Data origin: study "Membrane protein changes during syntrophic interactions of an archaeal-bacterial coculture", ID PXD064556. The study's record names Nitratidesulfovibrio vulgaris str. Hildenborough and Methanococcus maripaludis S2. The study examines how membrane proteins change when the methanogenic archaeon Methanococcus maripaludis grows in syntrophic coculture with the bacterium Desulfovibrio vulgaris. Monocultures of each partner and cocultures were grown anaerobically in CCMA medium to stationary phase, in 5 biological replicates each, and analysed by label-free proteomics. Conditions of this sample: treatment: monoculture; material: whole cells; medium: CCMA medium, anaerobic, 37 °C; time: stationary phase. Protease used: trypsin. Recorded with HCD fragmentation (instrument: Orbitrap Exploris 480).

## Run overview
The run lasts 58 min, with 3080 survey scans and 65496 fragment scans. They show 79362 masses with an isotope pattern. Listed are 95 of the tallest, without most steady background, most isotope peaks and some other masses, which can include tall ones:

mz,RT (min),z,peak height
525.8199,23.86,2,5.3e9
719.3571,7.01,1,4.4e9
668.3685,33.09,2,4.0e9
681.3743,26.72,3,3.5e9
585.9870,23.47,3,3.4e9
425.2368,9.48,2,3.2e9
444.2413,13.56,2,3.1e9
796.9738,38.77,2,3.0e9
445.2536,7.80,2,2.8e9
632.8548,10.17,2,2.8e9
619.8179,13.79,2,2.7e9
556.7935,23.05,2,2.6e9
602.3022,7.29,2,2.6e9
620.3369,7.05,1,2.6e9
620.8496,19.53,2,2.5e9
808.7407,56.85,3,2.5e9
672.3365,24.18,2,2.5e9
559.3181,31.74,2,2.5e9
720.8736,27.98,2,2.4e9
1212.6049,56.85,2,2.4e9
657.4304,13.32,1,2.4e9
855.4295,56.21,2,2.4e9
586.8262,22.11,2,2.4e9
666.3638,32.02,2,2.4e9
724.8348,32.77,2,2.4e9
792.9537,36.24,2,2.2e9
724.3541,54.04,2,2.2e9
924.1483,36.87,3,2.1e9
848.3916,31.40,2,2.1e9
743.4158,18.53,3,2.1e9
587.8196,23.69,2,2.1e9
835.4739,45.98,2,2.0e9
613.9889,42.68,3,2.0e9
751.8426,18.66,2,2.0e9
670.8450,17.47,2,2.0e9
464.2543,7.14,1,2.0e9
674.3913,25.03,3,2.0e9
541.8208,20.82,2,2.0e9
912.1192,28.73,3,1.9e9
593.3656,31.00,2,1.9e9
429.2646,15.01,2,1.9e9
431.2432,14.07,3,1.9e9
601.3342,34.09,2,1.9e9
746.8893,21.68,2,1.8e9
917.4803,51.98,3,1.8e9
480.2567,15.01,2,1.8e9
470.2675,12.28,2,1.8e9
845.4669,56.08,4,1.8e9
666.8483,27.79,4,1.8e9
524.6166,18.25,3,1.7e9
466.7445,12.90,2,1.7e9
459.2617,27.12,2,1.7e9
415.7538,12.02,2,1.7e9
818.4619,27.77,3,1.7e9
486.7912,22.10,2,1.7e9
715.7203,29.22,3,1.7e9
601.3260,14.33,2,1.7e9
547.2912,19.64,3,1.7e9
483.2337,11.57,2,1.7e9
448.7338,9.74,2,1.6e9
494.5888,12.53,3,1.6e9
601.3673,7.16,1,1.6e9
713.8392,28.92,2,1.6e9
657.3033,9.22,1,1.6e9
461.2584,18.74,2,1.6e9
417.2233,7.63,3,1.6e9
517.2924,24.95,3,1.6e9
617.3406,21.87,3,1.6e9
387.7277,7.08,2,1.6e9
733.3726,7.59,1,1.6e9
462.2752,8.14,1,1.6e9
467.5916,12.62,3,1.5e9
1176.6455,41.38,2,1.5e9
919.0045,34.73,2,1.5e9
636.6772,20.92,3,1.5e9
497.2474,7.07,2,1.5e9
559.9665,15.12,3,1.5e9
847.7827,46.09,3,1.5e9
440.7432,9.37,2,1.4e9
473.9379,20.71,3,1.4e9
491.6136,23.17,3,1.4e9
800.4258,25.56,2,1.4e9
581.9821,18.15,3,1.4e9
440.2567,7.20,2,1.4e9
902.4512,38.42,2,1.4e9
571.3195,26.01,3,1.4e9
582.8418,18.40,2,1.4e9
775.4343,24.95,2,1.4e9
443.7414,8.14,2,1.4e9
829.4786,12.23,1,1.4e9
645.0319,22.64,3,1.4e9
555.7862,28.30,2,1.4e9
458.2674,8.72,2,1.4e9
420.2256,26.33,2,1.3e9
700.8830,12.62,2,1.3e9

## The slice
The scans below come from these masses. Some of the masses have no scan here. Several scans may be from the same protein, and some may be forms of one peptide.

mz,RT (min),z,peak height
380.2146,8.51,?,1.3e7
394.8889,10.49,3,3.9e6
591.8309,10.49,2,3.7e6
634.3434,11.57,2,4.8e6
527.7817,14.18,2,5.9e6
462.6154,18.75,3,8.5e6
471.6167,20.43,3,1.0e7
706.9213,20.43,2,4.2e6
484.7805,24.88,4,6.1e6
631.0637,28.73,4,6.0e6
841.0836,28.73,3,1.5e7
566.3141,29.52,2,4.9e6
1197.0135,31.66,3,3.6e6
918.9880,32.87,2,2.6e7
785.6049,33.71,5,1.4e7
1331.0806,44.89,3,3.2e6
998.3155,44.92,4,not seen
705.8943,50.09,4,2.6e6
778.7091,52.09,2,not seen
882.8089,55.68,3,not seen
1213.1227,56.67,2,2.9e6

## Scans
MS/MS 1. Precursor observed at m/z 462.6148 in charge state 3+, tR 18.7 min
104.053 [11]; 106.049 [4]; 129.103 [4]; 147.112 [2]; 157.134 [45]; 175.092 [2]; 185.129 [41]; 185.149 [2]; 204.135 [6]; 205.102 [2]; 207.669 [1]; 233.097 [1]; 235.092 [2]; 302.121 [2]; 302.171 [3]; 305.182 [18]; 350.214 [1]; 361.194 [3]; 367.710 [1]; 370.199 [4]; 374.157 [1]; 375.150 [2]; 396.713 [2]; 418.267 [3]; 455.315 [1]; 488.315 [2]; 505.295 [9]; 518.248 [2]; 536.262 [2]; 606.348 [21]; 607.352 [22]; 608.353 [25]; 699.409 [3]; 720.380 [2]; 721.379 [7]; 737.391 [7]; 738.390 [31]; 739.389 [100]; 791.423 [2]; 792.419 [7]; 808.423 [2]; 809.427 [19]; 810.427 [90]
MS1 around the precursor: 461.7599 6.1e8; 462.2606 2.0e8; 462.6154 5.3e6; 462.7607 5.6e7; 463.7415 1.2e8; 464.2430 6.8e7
Top hit: no confident match
Several fragments fit a peptide of similar m/z: IAMTSITGK, charge 2, m/z 461.26; its peaks: y1 (147.112); b2 (185.129); y2 (204.135); y3 (305.182); y4 (418.267); y5 (505.295); y6 (606.348); y7 (737.391); y8 (808.423)

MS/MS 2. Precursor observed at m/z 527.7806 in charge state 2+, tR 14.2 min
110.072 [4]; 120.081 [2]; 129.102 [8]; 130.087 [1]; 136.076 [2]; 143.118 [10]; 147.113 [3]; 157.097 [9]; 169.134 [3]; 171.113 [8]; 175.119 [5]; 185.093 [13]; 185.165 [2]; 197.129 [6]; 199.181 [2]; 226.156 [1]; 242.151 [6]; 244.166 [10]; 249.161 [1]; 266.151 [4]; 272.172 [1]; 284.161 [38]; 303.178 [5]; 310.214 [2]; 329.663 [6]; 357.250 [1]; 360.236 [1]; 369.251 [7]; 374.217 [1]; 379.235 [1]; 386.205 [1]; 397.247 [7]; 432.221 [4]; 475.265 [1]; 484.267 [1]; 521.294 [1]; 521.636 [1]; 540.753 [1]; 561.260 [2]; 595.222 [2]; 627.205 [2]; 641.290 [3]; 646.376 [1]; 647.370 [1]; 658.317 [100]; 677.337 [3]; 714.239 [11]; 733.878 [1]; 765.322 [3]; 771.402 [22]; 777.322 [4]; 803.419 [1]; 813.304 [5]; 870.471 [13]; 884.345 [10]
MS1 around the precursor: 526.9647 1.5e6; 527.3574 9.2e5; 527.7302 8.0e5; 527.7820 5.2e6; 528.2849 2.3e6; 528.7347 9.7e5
Top hit: SPVIPEEQR
ID confidence: very strong
Peaks accounted for: a2 (157.097); int PV-CO (169.134); y1 (175.119); b2 (185.093); int PV (197.129); b3-H2O (266.151); b3 (284.161); y2 (303.178); int PVI (310.214); y5^2 (329.663); a4 (369.251); b4-H2O (379.235); y6^2 (386.205); b4 (397.247); y3 (432.221); y8-H2O^2 (475.265); y8^2 (484.267); y4 (561.260); y5-NH3 (641.290); y5 (658.317); y6 (771.402); y7 (870.471)

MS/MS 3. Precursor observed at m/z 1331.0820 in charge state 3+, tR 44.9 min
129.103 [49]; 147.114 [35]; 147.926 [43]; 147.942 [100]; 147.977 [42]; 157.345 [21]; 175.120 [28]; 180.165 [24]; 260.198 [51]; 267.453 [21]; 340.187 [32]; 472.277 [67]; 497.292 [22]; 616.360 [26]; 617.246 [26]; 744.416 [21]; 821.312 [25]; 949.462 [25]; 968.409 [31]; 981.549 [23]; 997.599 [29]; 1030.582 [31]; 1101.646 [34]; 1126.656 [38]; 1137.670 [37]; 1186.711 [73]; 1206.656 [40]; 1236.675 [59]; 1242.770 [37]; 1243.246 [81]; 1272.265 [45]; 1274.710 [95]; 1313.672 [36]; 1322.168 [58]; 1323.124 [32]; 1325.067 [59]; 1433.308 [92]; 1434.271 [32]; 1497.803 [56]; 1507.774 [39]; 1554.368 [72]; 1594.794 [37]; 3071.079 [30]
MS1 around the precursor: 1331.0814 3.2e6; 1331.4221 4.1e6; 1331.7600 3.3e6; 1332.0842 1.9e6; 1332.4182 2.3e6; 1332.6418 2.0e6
Top hit: none found

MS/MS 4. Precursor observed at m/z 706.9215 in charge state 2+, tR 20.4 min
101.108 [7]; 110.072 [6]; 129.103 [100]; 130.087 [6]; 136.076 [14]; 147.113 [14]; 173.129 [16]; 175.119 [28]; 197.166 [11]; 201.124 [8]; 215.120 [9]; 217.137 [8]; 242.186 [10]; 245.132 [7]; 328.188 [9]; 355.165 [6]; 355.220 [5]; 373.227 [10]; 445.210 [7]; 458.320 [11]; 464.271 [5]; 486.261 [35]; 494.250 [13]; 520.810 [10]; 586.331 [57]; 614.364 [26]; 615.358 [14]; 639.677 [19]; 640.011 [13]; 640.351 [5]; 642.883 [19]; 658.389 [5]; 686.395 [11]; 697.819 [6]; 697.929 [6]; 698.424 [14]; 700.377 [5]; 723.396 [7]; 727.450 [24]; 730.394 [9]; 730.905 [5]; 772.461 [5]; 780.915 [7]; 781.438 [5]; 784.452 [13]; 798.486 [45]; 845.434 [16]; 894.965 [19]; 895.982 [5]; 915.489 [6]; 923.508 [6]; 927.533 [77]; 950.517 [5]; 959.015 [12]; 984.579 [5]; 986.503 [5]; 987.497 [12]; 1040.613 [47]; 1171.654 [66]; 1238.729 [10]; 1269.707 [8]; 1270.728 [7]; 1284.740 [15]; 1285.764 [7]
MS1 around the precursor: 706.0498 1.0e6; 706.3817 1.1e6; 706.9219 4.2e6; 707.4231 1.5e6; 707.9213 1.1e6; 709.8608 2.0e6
Top hit: KIMIEALKPVDR
ID confidence: very strong
Peaks accounted for: a1 (101.108); y1 (175.119); int IM-CO (217.137); b2 (242.186); int IM (245.132); b3-H2O (355.220); b3 (373.227); int MIEA (445.210); y8^2 (464.271); y9^2 (520.810); y10^2 (586.331); y5 (614.364); b5 (615.358); b6 (686.395); y6 (727.450); y7 (798.486); y8 (927.533); y9 (1040.613); y10 (1171.654); b11 (1238.729); y11 (1284.740)

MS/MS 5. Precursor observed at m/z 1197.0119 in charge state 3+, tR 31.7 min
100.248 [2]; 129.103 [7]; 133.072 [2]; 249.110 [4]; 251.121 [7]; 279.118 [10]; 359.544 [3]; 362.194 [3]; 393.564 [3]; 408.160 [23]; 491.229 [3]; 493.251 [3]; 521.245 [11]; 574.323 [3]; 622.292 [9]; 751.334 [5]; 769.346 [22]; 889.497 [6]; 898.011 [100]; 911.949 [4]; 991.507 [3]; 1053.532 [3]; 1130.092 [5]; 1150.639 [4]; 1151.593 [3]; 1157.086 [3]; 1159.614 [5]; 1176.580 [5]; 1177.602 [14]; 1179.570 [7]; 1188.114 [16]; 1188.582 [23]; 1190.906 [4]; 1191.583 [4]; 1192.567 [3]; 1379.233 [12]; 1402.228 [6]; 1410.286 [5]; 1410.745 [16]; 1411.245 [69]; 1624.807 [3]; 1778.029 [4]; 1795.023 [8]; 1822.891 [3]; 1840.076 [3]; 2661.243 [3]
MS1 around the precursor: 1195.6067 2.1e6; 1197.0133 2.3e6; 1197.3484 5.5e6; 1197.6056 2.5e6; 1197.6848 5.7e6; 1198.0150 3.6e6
Top hit: unidentified

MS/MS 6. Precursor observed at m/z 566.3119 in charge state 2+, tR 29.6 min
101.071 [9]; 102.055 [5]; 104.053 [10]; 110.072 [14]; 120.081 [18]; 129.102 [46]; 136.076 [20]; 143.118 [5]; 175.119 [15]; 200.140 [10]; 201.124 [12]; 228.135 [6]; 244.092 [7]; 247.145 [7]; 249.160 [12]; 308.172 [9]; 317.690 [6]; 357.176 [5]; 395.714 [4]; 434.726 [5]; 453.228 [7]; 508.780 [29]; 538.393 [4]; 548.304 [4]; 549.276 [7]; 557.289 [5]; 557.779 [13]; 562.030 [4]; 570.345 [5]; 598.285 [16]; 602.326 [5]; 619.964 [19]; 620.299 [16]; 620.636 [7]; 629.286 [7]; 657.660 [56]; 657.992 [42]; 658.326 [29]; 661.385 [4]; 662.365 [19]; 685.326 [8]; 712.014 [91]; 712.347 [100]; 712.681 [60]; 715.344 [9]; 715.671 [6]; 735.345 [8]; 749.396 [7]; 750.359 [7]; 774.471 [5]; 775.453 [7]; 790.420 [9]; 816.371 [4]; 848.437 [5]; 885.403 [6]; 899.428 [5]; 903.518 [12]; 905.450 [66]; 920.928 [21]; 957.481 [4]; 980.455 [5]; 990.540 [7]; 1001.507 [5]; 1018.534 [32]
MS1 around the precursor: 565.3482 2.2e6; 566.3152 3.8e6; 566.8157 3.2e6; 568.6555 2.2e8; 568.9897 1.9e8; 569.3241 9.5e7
Top hit: none found
Several fragments fit a peptide of similar m/z: NLELINSLSK, charge 2, m/z 565.83; its peaks: b2 (228.135); b3 (357.176); y5 (548.304); y6 (661.385); y7 (774.471); y8 (903.518)

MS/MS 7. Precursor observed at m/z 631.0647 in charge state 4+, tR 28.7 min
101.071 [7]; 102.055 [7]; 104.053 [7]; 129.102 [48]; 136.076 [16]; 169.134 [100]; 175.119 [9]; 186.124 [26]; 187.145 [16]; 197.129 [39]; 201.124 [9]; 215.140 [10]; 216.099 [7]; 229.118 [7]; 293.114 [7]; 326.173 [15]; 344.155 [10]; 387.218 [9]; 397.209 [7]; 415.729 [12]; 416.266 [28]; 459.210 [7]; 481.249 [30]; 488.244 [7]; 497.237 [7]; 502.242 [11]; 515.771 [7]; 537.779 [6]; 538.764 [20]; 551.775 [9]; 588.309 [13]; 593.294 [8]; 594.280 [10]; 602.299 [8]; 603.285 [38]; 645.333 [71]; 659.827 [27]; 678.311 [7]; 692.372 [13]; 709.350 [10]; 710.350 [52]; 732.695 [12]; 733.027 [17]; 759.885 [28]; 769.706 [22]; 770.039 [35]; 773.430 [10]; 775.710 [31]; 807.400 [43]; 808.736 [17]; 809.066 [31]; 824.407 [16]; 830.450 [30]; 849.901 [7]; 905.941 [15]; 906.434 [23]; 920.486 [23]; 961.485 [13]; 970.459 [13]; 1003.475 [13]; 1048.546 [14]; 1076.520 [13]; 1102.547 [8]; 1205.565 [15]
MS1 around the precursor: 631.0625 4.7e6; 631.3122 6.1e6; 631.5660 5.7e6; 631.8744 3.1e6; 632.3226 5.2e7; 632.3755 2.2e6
Top hit: no peptide assigned

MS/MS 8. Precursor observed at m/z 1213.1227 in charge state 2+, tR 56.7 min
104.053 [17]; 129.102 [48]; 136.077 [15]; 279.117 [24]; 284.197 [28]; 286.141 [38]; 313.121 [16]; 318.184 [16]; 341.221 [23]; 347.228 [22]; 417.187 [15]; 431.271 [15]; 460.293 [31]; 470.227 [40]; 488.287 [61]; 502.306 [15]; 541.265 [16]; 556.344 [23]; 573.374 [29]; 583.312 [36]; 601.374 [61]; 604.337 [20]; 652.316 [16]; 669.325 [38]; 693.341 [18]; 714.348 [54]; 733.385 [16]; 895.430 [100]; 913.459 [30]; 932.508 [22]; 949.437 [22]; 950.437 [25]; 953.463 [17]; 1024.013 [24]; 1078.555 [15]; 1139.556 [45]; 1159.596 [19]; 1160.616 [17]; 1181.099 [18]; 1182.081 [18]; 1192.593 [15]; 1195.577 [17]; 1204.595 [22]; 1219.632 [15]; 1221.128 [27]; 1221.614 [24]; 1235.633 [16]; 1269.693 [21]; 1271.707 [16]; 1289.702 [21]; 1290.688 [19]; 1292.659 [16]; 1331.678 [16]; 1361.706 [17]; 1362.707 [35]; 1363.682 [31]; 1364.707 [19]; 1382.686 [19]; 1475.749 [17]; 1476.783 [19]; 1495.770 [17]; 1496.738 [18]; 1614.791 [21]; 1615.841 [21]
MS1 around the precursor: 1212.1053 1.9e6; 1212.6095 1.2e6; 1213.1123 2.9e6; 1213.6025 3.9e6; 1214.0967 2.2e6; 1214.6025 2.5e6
Top hit: no confident match

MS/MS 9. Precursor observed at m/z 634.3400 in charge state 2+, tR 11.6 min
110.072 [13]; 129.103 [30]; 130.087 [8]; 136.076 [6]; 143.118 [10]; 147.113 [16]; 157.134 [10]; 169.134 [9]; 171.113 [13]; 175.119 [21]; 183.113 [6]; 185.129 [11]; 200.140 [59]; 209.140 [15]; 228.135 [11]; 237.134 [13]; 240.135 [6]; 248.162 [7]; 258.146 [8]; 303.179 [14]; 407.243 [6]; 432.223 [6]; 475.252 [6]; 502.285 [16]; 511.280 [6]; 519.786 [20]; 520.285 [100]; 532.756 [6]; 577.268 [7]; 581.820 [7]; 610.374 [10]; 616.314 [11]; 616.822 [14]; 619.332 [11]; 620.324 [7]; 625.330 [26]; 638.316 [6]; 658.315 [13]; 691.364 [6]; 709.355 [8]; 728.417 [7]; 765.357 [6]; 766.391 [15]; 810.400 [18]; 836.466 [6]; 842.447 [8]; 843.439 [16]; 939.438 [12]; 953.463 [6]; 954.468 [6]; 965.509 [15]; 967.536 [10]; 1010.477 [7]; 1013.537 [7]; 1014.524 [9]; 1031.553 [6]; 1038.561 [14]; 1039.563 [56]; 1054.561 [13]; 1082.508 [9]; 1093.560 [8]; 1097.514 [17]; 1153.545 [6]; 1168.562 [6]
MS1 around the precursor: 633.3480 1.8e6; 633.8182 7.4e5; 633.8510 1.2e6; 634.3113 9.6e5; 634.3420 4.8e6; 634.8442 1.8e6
Against scan 2, the neutral mass is about 213.12 Da heavier. Recurring here: scan 2's y1, y2, y3 and y5. Moved by the same mass: scan 2's b4 to 610.374 (b6 here).
Top hit: GRSPVIPEEQR
ID confidence: strong
Peaks accounted for: y1 (175.119); y2 (303.179); y3 (432.223); y8-H2O^2 (475.252); b6 (610.374); prec-H2O^2 (625.330); y5 (658.315); b8 (836.466); b9 (965.509); y8 (967.536); y9 (1054.561); b10 (1093.560)

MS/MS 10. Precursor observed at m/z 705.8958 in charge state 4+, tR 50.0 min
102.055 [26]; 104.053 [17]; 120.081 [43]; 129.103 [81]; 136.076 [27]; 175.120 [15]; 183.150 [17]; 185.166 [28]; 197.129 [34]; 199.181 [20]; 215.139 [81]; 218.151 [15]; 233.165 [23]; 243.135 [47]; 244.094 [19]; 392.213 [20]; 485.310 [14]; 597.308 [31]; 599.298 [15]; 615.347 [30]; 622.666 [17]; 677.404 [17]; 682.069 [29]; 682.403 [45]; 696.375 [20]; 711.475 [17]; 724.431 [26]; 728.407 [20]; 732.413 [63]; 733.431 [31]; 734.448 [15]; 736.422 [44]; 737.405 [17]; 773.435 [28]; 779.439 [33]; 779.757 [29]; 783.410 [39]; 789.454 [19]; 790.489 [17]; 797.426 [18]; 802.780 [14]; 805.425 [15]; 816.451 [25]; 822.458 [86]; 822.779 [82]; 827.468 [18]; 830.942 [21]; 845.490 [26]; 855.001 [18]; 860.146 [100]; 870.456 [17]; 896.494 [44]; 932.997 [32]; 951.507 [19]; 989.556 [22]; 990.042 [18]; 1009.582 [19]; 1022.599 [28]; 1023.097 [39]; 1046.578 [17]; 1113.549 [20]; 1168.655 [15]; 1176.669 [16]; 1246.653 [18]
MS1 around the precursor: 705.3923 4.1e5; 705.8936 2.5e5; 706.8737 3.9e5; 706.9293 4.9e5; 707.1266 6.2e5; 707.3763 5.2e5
Top hit: EIIEEYPKELLSSLEKELFNLKR
ID confidence: very strong
Peaks accounted for: a1 (102.055); immonium F (120.081); immonium Y (136.076); y1 (175.120); a2 (215.139); b2 (243.135); y5 (677.404); y17^3 (682.069); y17^3 M+1 (682.403); y12^2 (732.413); y18^3 (736.422); y19^3 (779.439); y6 (790.489); y20^3 (822.458); y14^2 (845.490); y21^3 (860.146); b16^2 (951.507); y17^2 (1022.599); y17^2 M+1 (1023.097); b9-H2O (1113.549); y19^2 (1168.655); y9 (1176.669)

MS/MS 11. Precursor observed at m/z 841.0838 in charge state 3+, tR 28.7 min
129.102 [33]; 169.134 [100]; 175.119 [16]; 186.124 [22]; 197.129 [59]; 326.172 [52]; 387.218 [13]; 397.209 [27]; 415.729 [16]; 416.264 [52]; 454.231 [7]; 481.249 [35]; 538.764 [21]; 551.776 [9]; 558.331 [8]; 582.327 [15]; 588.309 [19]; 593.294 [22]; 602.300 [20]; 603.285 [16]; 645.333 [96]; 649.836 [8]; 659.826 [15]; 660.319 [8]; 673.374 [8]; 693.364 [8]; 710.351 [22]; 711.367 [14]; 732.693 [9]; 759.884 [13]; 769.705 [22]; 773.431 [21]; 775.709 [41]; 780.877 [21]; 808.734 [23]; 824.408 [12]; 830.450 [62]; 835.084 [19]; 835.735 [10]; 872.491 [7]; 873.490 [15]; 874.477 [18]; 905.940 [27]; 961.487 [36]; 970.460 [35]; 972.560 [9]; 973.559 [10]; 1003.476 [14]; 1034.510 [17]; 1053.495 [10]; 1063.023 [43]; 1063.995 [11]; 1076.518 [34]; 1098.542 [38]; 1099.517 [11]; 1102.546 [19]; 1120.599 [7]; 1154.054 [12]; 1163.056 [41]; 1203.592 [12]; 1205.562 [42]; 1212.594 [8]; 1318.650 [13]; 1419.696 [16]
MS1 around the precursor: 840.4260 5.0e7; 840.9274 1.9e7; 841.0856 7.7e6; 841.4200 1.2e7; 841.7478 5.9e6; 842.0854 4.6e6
Top hit: unassigned

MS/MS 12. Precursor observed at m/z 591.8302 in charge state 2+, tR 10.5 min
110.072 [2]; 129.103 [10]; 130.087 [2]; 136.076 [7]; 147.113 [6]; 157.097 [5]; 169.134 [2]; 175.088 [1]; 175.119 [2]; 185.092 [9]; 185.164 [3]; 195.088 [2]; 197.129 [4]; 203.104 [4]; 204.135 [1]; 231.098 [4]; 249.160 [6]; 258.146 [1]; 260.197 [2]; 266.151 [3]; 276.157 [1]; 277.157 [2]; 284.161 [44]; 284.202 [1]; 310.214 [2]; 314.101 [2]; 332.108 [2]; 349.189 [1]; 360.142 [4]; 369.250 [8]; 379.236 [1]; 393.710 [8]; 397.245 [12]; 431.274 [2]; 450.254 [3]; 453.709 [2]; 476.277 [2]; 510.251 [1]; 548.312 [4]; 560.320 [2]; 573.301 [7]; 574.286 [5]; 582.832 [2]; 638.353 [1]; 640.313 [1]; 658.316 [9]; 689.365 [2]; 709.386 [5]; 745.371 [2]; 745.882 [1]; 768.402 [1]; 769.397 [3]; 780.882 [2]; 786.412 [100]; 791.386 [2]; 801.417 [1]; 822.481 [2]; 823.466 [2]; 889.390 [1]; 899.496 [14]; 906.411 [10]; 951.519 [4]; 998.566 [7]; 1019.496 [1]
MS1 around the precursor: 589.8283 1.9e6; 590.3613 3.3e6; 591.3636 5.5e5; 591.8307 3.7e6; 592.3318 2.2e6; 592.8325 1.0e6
Against scan 2, this peptide measures about 128.10 Da heavier. Shared peaks include that scan's b2, b3 and b4. Shifted by that mass, divided by the ion's charge: scan 2's y2 to 431.274 (y3 here), y3 to 560.320 (y4 here), y4 to 689.365 (y5 here), y5 to 786.412 (y6 here), y5^2 to 393.710 (y6^2 here).
Top hit: SPVIPEEQRK
ID confidence: very strong
Peaks accounted for: y1-H2O (129.103); y1-NH3 (130.087); y1 (147.113); a2 (157.097); int PV-CO (169.134); b2 (185.092); int PV (197.129); b3-H2O (266.151); b3 (284.161); int PVI (310.214); a4 (369.250); b4-H2O (379.236); y6^2 (393.710); b4 (397.245); y3 (431.274); y7^2 (450.254); y9^2 (548.312); y4 (560.320); y5 (689.365); y6-H2O (768.402); y6 (786.412); y7 (899.496); y8 (998.566)
Another precursor seems to contribute: TEEIAYAKEK, charge 2, m/z 591.31; its peaks: b2 (231.098); y2 (276.157); b3 (360.142); y5 (638.353); y6 (709.386); y8 (951.519)

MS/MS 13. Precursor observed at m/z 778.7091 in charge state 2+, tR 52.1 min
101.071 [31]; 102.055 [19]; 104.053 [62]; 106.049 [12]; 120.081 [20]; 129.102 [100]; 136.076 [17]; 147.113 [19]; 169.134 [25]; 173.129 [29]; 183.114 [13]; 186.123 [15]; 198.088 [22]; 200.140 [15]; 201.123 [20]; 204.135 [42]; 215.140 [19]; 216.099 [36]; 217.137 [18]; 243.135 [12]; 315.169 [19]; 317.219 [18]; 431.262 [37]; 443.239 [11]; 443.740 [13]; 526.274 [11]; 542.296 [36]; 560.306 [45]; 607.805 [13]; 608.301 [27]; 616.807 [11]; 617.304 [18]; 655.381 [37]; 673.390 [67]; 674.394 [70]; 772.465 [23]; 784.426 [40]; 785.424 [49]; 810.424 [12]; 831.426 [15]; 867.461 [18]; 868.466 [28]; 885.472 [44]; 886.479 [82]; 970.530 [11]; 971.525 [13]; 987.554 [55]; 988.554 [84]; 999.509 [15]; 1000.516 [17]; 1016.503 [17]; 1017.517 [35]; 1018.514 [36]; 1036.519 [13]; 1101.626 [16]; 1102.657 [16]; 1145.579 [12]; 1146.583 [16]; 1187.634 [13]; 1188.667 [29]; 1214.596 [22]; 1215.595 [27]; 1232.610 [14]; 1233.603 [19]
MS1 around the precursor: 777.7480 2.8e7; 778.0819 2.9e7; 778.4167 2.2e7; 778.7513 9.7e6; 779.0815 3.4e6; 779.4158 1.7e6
Top hit: unidentified
Several fragments fit a peptide of similar m/z: KVENAIETMQSITNVIENLGK, charge 3, m/z 777.75; its peaks: y1 (147.113); y2 (204.135); y3 (317.219); y4 (431.262); b5 (542.296); y5 (560.306); b6 (655.381); y6 (673.390); b8 (885.472); y9 (987.554); b9 (1016.503)

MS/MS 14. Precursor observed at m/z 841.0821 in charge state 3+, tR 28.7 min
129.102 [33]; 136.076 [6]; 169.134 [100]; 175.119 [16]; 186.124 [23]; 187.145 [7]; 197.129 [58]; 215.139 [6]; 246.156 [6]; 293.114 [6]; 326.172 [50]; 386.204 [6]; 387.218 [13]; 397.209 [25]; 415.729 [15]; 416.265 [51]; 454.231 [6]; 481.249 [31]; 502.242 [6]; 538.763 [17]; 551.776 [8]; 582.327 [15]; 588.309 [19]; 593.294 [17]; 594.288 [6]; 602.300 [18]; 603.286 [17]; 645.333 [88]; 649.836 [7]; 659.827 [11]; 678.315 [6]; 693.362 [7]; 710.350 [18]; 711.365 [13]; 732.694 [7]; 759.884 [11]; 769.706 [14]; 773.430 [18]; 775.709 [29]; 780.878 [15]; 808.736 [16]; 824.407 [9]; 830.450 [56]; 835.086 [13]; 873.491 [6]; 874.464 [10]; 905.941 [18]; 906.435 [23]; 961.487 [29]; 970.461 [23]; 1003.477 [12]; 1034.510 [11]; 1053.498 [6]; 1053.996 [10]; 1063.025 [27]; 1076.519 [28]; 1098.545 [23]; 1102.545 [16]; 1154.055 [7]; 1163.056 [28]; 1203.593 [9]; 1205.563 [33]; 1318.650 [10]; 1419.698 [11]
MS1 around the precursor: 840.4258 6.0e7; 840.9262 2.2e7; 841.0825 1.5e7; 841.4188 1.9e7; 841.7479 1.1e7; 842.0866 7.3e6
Top hit: no confident match

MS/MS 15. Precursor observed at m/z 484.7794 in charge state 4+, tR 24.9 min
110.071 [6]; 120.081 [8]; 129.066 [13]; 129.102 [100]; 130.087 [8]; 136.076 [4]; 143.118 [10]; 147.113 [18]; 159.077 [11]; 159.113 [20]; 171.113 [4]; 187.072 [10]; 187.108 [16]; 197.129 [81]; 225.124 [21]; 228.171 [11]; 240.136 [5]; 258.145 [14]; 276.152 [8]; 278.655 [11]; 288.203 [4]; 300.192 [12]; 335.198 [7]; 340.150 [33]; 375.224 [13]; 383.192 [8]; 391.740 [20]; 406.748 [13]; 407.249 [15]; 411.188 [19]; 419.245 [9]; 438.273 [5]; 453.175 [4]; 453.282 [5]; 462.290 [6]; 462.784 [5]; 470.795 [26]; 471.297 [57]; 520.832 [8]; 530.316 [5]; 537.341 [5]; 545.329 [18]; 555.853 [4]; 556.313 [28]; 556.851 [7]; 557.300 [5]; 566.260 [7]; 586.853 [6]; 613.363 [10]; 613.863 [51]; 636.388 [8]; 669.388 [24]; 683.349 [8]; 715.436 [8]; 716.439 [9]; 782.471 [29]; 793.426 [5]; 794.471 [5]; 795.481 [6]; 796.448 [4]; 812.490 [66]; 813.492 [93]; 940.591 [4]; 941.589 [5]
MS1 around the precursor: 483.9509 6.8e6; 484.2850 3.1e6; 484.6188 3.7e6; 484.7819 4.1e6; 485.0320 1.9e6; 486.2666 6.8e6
Top hit: HADELVVIIARDETVKK
ID confidence: strong
Peaks accounted for: immonium H (110.071); y1-H2O (129.102); y1-NH3 (130.087); y1 (147.113); y4^3 (159.113); b4 (453.175); y9^2 (530.316); b5 (566.260); y10^2 (586.853); y11^2 (636.388)
Another precursor seems to contribute: SVLLHMLR, charge 2, m/z 484.79; its peaks: b2 (187.108); y2 (288.203); b3 (300.192); y3 (419.245); y5 (669.388); y6 (782.471)

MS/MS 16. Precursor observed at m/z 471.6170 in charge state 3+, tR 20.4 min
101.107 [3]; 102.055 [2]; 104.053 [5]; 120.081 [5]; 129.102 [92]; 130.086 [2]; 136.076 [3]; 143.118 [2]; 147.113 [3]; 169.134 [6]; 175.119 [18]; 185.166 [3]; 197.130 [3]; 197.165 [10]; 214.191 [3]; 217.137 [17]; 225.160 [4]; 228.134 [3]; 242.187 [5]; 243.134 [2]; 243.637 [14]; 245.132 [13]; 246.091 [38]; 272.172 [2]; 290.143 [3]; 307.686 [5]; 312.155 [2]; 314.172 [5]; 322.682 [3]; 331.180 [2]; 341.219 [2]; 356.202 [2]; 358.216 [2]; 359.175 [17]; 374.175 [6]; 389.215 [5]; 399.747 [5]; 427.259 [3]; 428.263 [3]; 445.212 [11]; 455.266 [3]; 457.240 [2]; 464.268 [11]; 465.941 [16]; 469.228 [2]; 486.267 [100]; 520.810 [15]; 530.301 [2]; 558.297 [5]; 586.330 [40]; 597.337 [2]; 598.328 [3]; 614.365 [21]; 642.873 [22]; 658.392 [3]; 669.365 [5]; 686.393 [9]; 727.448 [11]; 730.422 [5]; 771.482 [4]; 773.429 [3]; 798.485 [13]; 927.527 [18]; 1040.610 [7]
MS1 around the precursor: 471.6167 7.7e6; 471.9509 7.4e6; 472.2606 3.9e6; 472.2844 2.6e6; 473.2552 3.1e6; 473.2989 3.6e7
Same neutral mass as scan 4, in a different charge state and at about the same time. The peaks in common include that scan's y5, y6, y7, y8, y8^2, y9, y9^2 and y10^2.
Top hit: KIMIEALKPVDR
ID confidence: very strong
Peaks accounted for: a1 (101.107); immonium E (102.055); immonium M (104.053); int PV-CO (169.134); y1 (175.119); int PV (197.130); a2 (214.191); int IM-CO (217.137); b2-NH3 (225.160); b2 (242.187); int IE (243.134); y4^2 (243.637); int IM (245.132); y2 (290.143); y5^2 (307.686); int PVD (312.155); int IEA (314.172); b3-NH3 (356.202); int IMI (358.216); int MIE (374.175); y3 (389.215); y7^2 (399.747); int IEAL (427.259); int MIEA (445.212); y8-H2O^2 (455.266); y8^2 (464.268); prec-NH3^3 (465.941); y4 (486.267); y9^2 (520.810); y10^2 (586.330); b5-NH3 (598.328); y5 (614.365); y11^2 (642.873); b6-NH3 (669.365); b6 (686.393); y6 (727.448); y7 (798.485); y8 (927.527); y9 (1040.610)

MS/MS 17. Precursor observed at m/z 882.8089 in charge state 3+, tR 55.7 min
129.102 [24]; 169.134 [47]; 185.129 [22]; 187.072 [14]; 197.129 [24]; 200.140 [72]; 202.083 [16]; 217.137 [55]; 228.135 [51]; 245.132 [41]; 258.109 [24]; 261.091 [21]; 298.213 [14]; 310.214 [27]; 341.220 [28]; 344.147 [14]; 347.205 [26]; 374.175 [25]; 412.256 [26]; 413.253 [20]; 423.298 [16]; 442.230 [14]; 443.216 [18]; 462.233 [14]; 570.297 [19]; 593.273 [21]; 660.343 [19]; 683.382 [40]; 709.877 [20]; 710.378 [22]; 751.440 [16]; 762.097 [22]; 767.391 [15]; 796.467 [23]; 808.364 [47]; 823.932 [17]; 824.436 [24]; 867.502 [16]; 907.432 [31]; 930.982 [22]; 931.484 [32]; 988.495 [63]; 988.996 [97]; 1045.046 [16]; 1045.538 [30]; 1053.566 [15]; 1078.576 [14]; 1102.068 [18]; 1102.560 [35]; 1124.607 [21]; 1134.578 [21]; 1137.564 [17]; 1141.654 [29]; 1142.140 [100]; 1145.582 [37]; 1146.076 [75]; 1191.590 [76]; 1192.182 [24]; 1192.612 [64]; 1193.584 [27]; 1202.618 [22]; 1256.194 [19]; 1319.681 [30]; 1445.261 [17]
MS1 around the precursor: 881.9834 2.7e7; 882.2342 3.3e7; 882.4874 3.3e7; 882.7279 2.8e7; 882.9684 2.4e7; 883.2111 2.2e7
Top hit: unassigned
Several fragments fit a peptide of similar m/z: LMEPVILAGEALSNIDVDIDVKGGGIVSQMDATR, charge 4, m/z 882.46; its peaks: b2 (245.132); y3 (347.205); b3 (374.175); y4 (462.233); b5 (570.297); y5 (593.273); b6 (683.382); b7 (796.467); y7 (808.364); b8 (867.502); y8 (907.432); b10 (1053.566); b11 (1124.607); y13 (1319.681)

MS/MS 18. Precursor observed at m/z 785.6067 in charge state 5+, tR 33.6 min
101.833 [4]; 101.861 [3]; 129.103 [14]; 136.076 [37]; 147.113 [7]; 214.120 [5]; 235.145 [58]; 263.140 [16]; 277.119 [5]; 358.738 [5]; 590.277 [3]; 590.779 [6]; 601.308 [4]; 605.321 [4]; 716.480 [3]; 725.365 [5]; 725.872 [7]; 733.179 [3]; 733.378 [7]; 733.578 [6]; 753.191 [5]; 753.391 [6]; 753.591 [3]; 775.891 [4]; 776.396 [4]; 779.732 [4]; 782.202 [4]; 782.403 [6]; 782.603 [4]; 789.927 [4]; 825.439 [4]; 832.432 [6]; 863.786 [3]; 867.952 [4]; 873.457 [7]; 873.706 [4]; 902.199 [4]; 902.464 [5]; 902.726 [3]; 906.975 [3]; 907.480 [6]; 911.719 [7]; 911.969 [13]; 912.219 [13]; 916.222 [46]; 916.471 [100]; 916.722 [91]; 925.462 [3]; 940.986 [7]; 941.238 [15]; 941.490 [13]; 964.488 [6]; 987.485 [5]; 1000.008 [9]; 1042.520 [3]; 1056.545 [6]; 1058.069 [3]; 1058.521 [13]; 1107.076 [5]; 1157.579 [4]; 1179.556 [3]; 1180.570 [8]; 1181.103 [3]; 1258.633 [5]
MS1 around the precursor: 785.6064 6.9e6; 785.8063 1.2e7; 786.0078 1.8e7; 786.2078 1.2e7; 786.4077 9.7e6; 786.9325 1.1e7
Top hit: no reliable match

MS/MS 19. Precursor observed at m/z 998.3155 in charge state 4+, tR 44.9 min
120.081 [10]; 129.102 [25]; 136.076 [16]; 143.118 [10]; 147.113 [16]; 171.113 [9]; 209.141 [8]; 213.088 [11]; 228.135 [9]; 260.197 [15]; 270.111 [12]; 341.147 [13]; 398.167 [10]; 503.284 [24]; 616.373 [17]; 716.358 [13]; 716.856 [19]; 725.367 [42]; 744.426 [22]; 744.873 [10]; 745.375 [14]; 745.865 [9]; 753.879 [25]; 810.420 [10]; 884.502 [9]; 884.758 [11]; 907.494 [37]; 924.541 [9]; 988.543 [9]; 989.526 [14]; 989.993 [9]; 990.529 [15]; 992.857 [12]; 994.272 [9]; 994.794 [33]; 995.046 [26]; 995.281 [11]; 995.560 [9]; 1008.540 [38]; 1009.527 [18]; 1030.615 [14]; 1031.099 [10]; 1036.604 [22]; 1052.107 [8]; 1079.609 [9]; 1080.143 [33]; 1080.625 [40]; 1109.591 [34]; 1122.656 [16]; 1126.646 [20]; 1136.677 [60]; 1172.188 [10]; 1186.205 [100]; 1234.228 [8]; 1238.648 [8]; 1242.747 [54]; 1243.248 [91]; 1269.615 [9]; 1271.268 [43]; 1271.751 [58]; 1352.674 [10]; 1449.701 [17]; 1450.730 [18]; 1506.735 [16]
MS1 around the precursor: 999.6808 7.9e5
Top hit: AVLGSLTNKLEPILEIRPDVIVLGPDQTTYQINELK
ID confidence: strong
Peaks accounted for: y1-H2O (129.102); immonium Y (136.076); a2 (143.118); y1 (147.113); b2 (171.113); int PD (213.088); int IN (228.135); y2 (260.197); int GPD (270.111); int PDQ (341.147); int GPDQ (398.167); y4 (503.284); y5 (616.373); y12-H2O^2 (716.358); y12-NH3^2 (716.856); y12^2 (725.367); y6 (744.426); y13-H2O^2 (744.873); y13-NH3^2 (745.375); y13^2 (753.879); y14^2 (810.420); y7 (907.494); b17^2 (924.541); y8-H2O (990.529); y8 (1008.540); b20^2 (1080.143); y9 (1109.591); b11 (1126.646); b21^2 (1136.677); b22^2 (1186.205); b23-NH3^2 (1234.228); b23^2 (1242.747); b23^2 M+1 (1243.248); b24^2 (1271.268); y11 (1352.674); y13 (1506.735)

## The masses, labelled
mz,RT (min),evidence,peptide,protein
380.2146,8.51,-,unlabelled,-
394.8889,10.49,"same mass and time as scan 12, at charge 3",SPVIPEEQRK,ribL
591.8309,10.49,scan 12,SPVIPEEQRK,ribL
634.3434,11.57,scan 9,GRSPVIPEEQR,ribL
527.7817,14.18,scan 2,SPVIPEEQR,ribL
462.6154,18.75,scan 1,unlabelled,-
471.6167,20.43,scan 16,KIMIEALKPVDR,ribL
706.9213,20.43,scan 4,KIMIEALKPVDR,ribL
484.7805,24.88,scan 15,HADELVVIIARDETVKK,ribL
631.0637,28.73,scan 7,unlabelled,-
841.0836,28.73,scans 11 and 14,unlabelled,-
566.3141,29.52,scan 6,unlabelled,-
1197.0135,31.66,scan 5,unlabelled,-
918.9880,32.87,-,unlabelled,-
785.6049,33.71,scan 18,unlabelled,-
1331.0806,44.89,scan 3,unlabelled,-
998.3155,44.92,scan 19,AVLGSLTNKLEPILEIRPDVIVLGPDQTTYQINELK,ribL
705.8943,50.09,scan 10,EIIEEYPKELLSSLEKELFNLKR,Uncharacterized protein (Q6LWP4)
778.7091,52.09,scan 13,unlabelled,-
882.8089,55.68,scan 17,unlabelled,-
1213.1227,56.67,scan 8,unlabelled,-

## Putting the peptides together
- Scans 2, 4, 9, 12, 15, 16 and 19: 6 peptides of FAD synthase (ribL, Q6LYP5). These scans cover residues 29-45 and 48-106 of its 150 residues.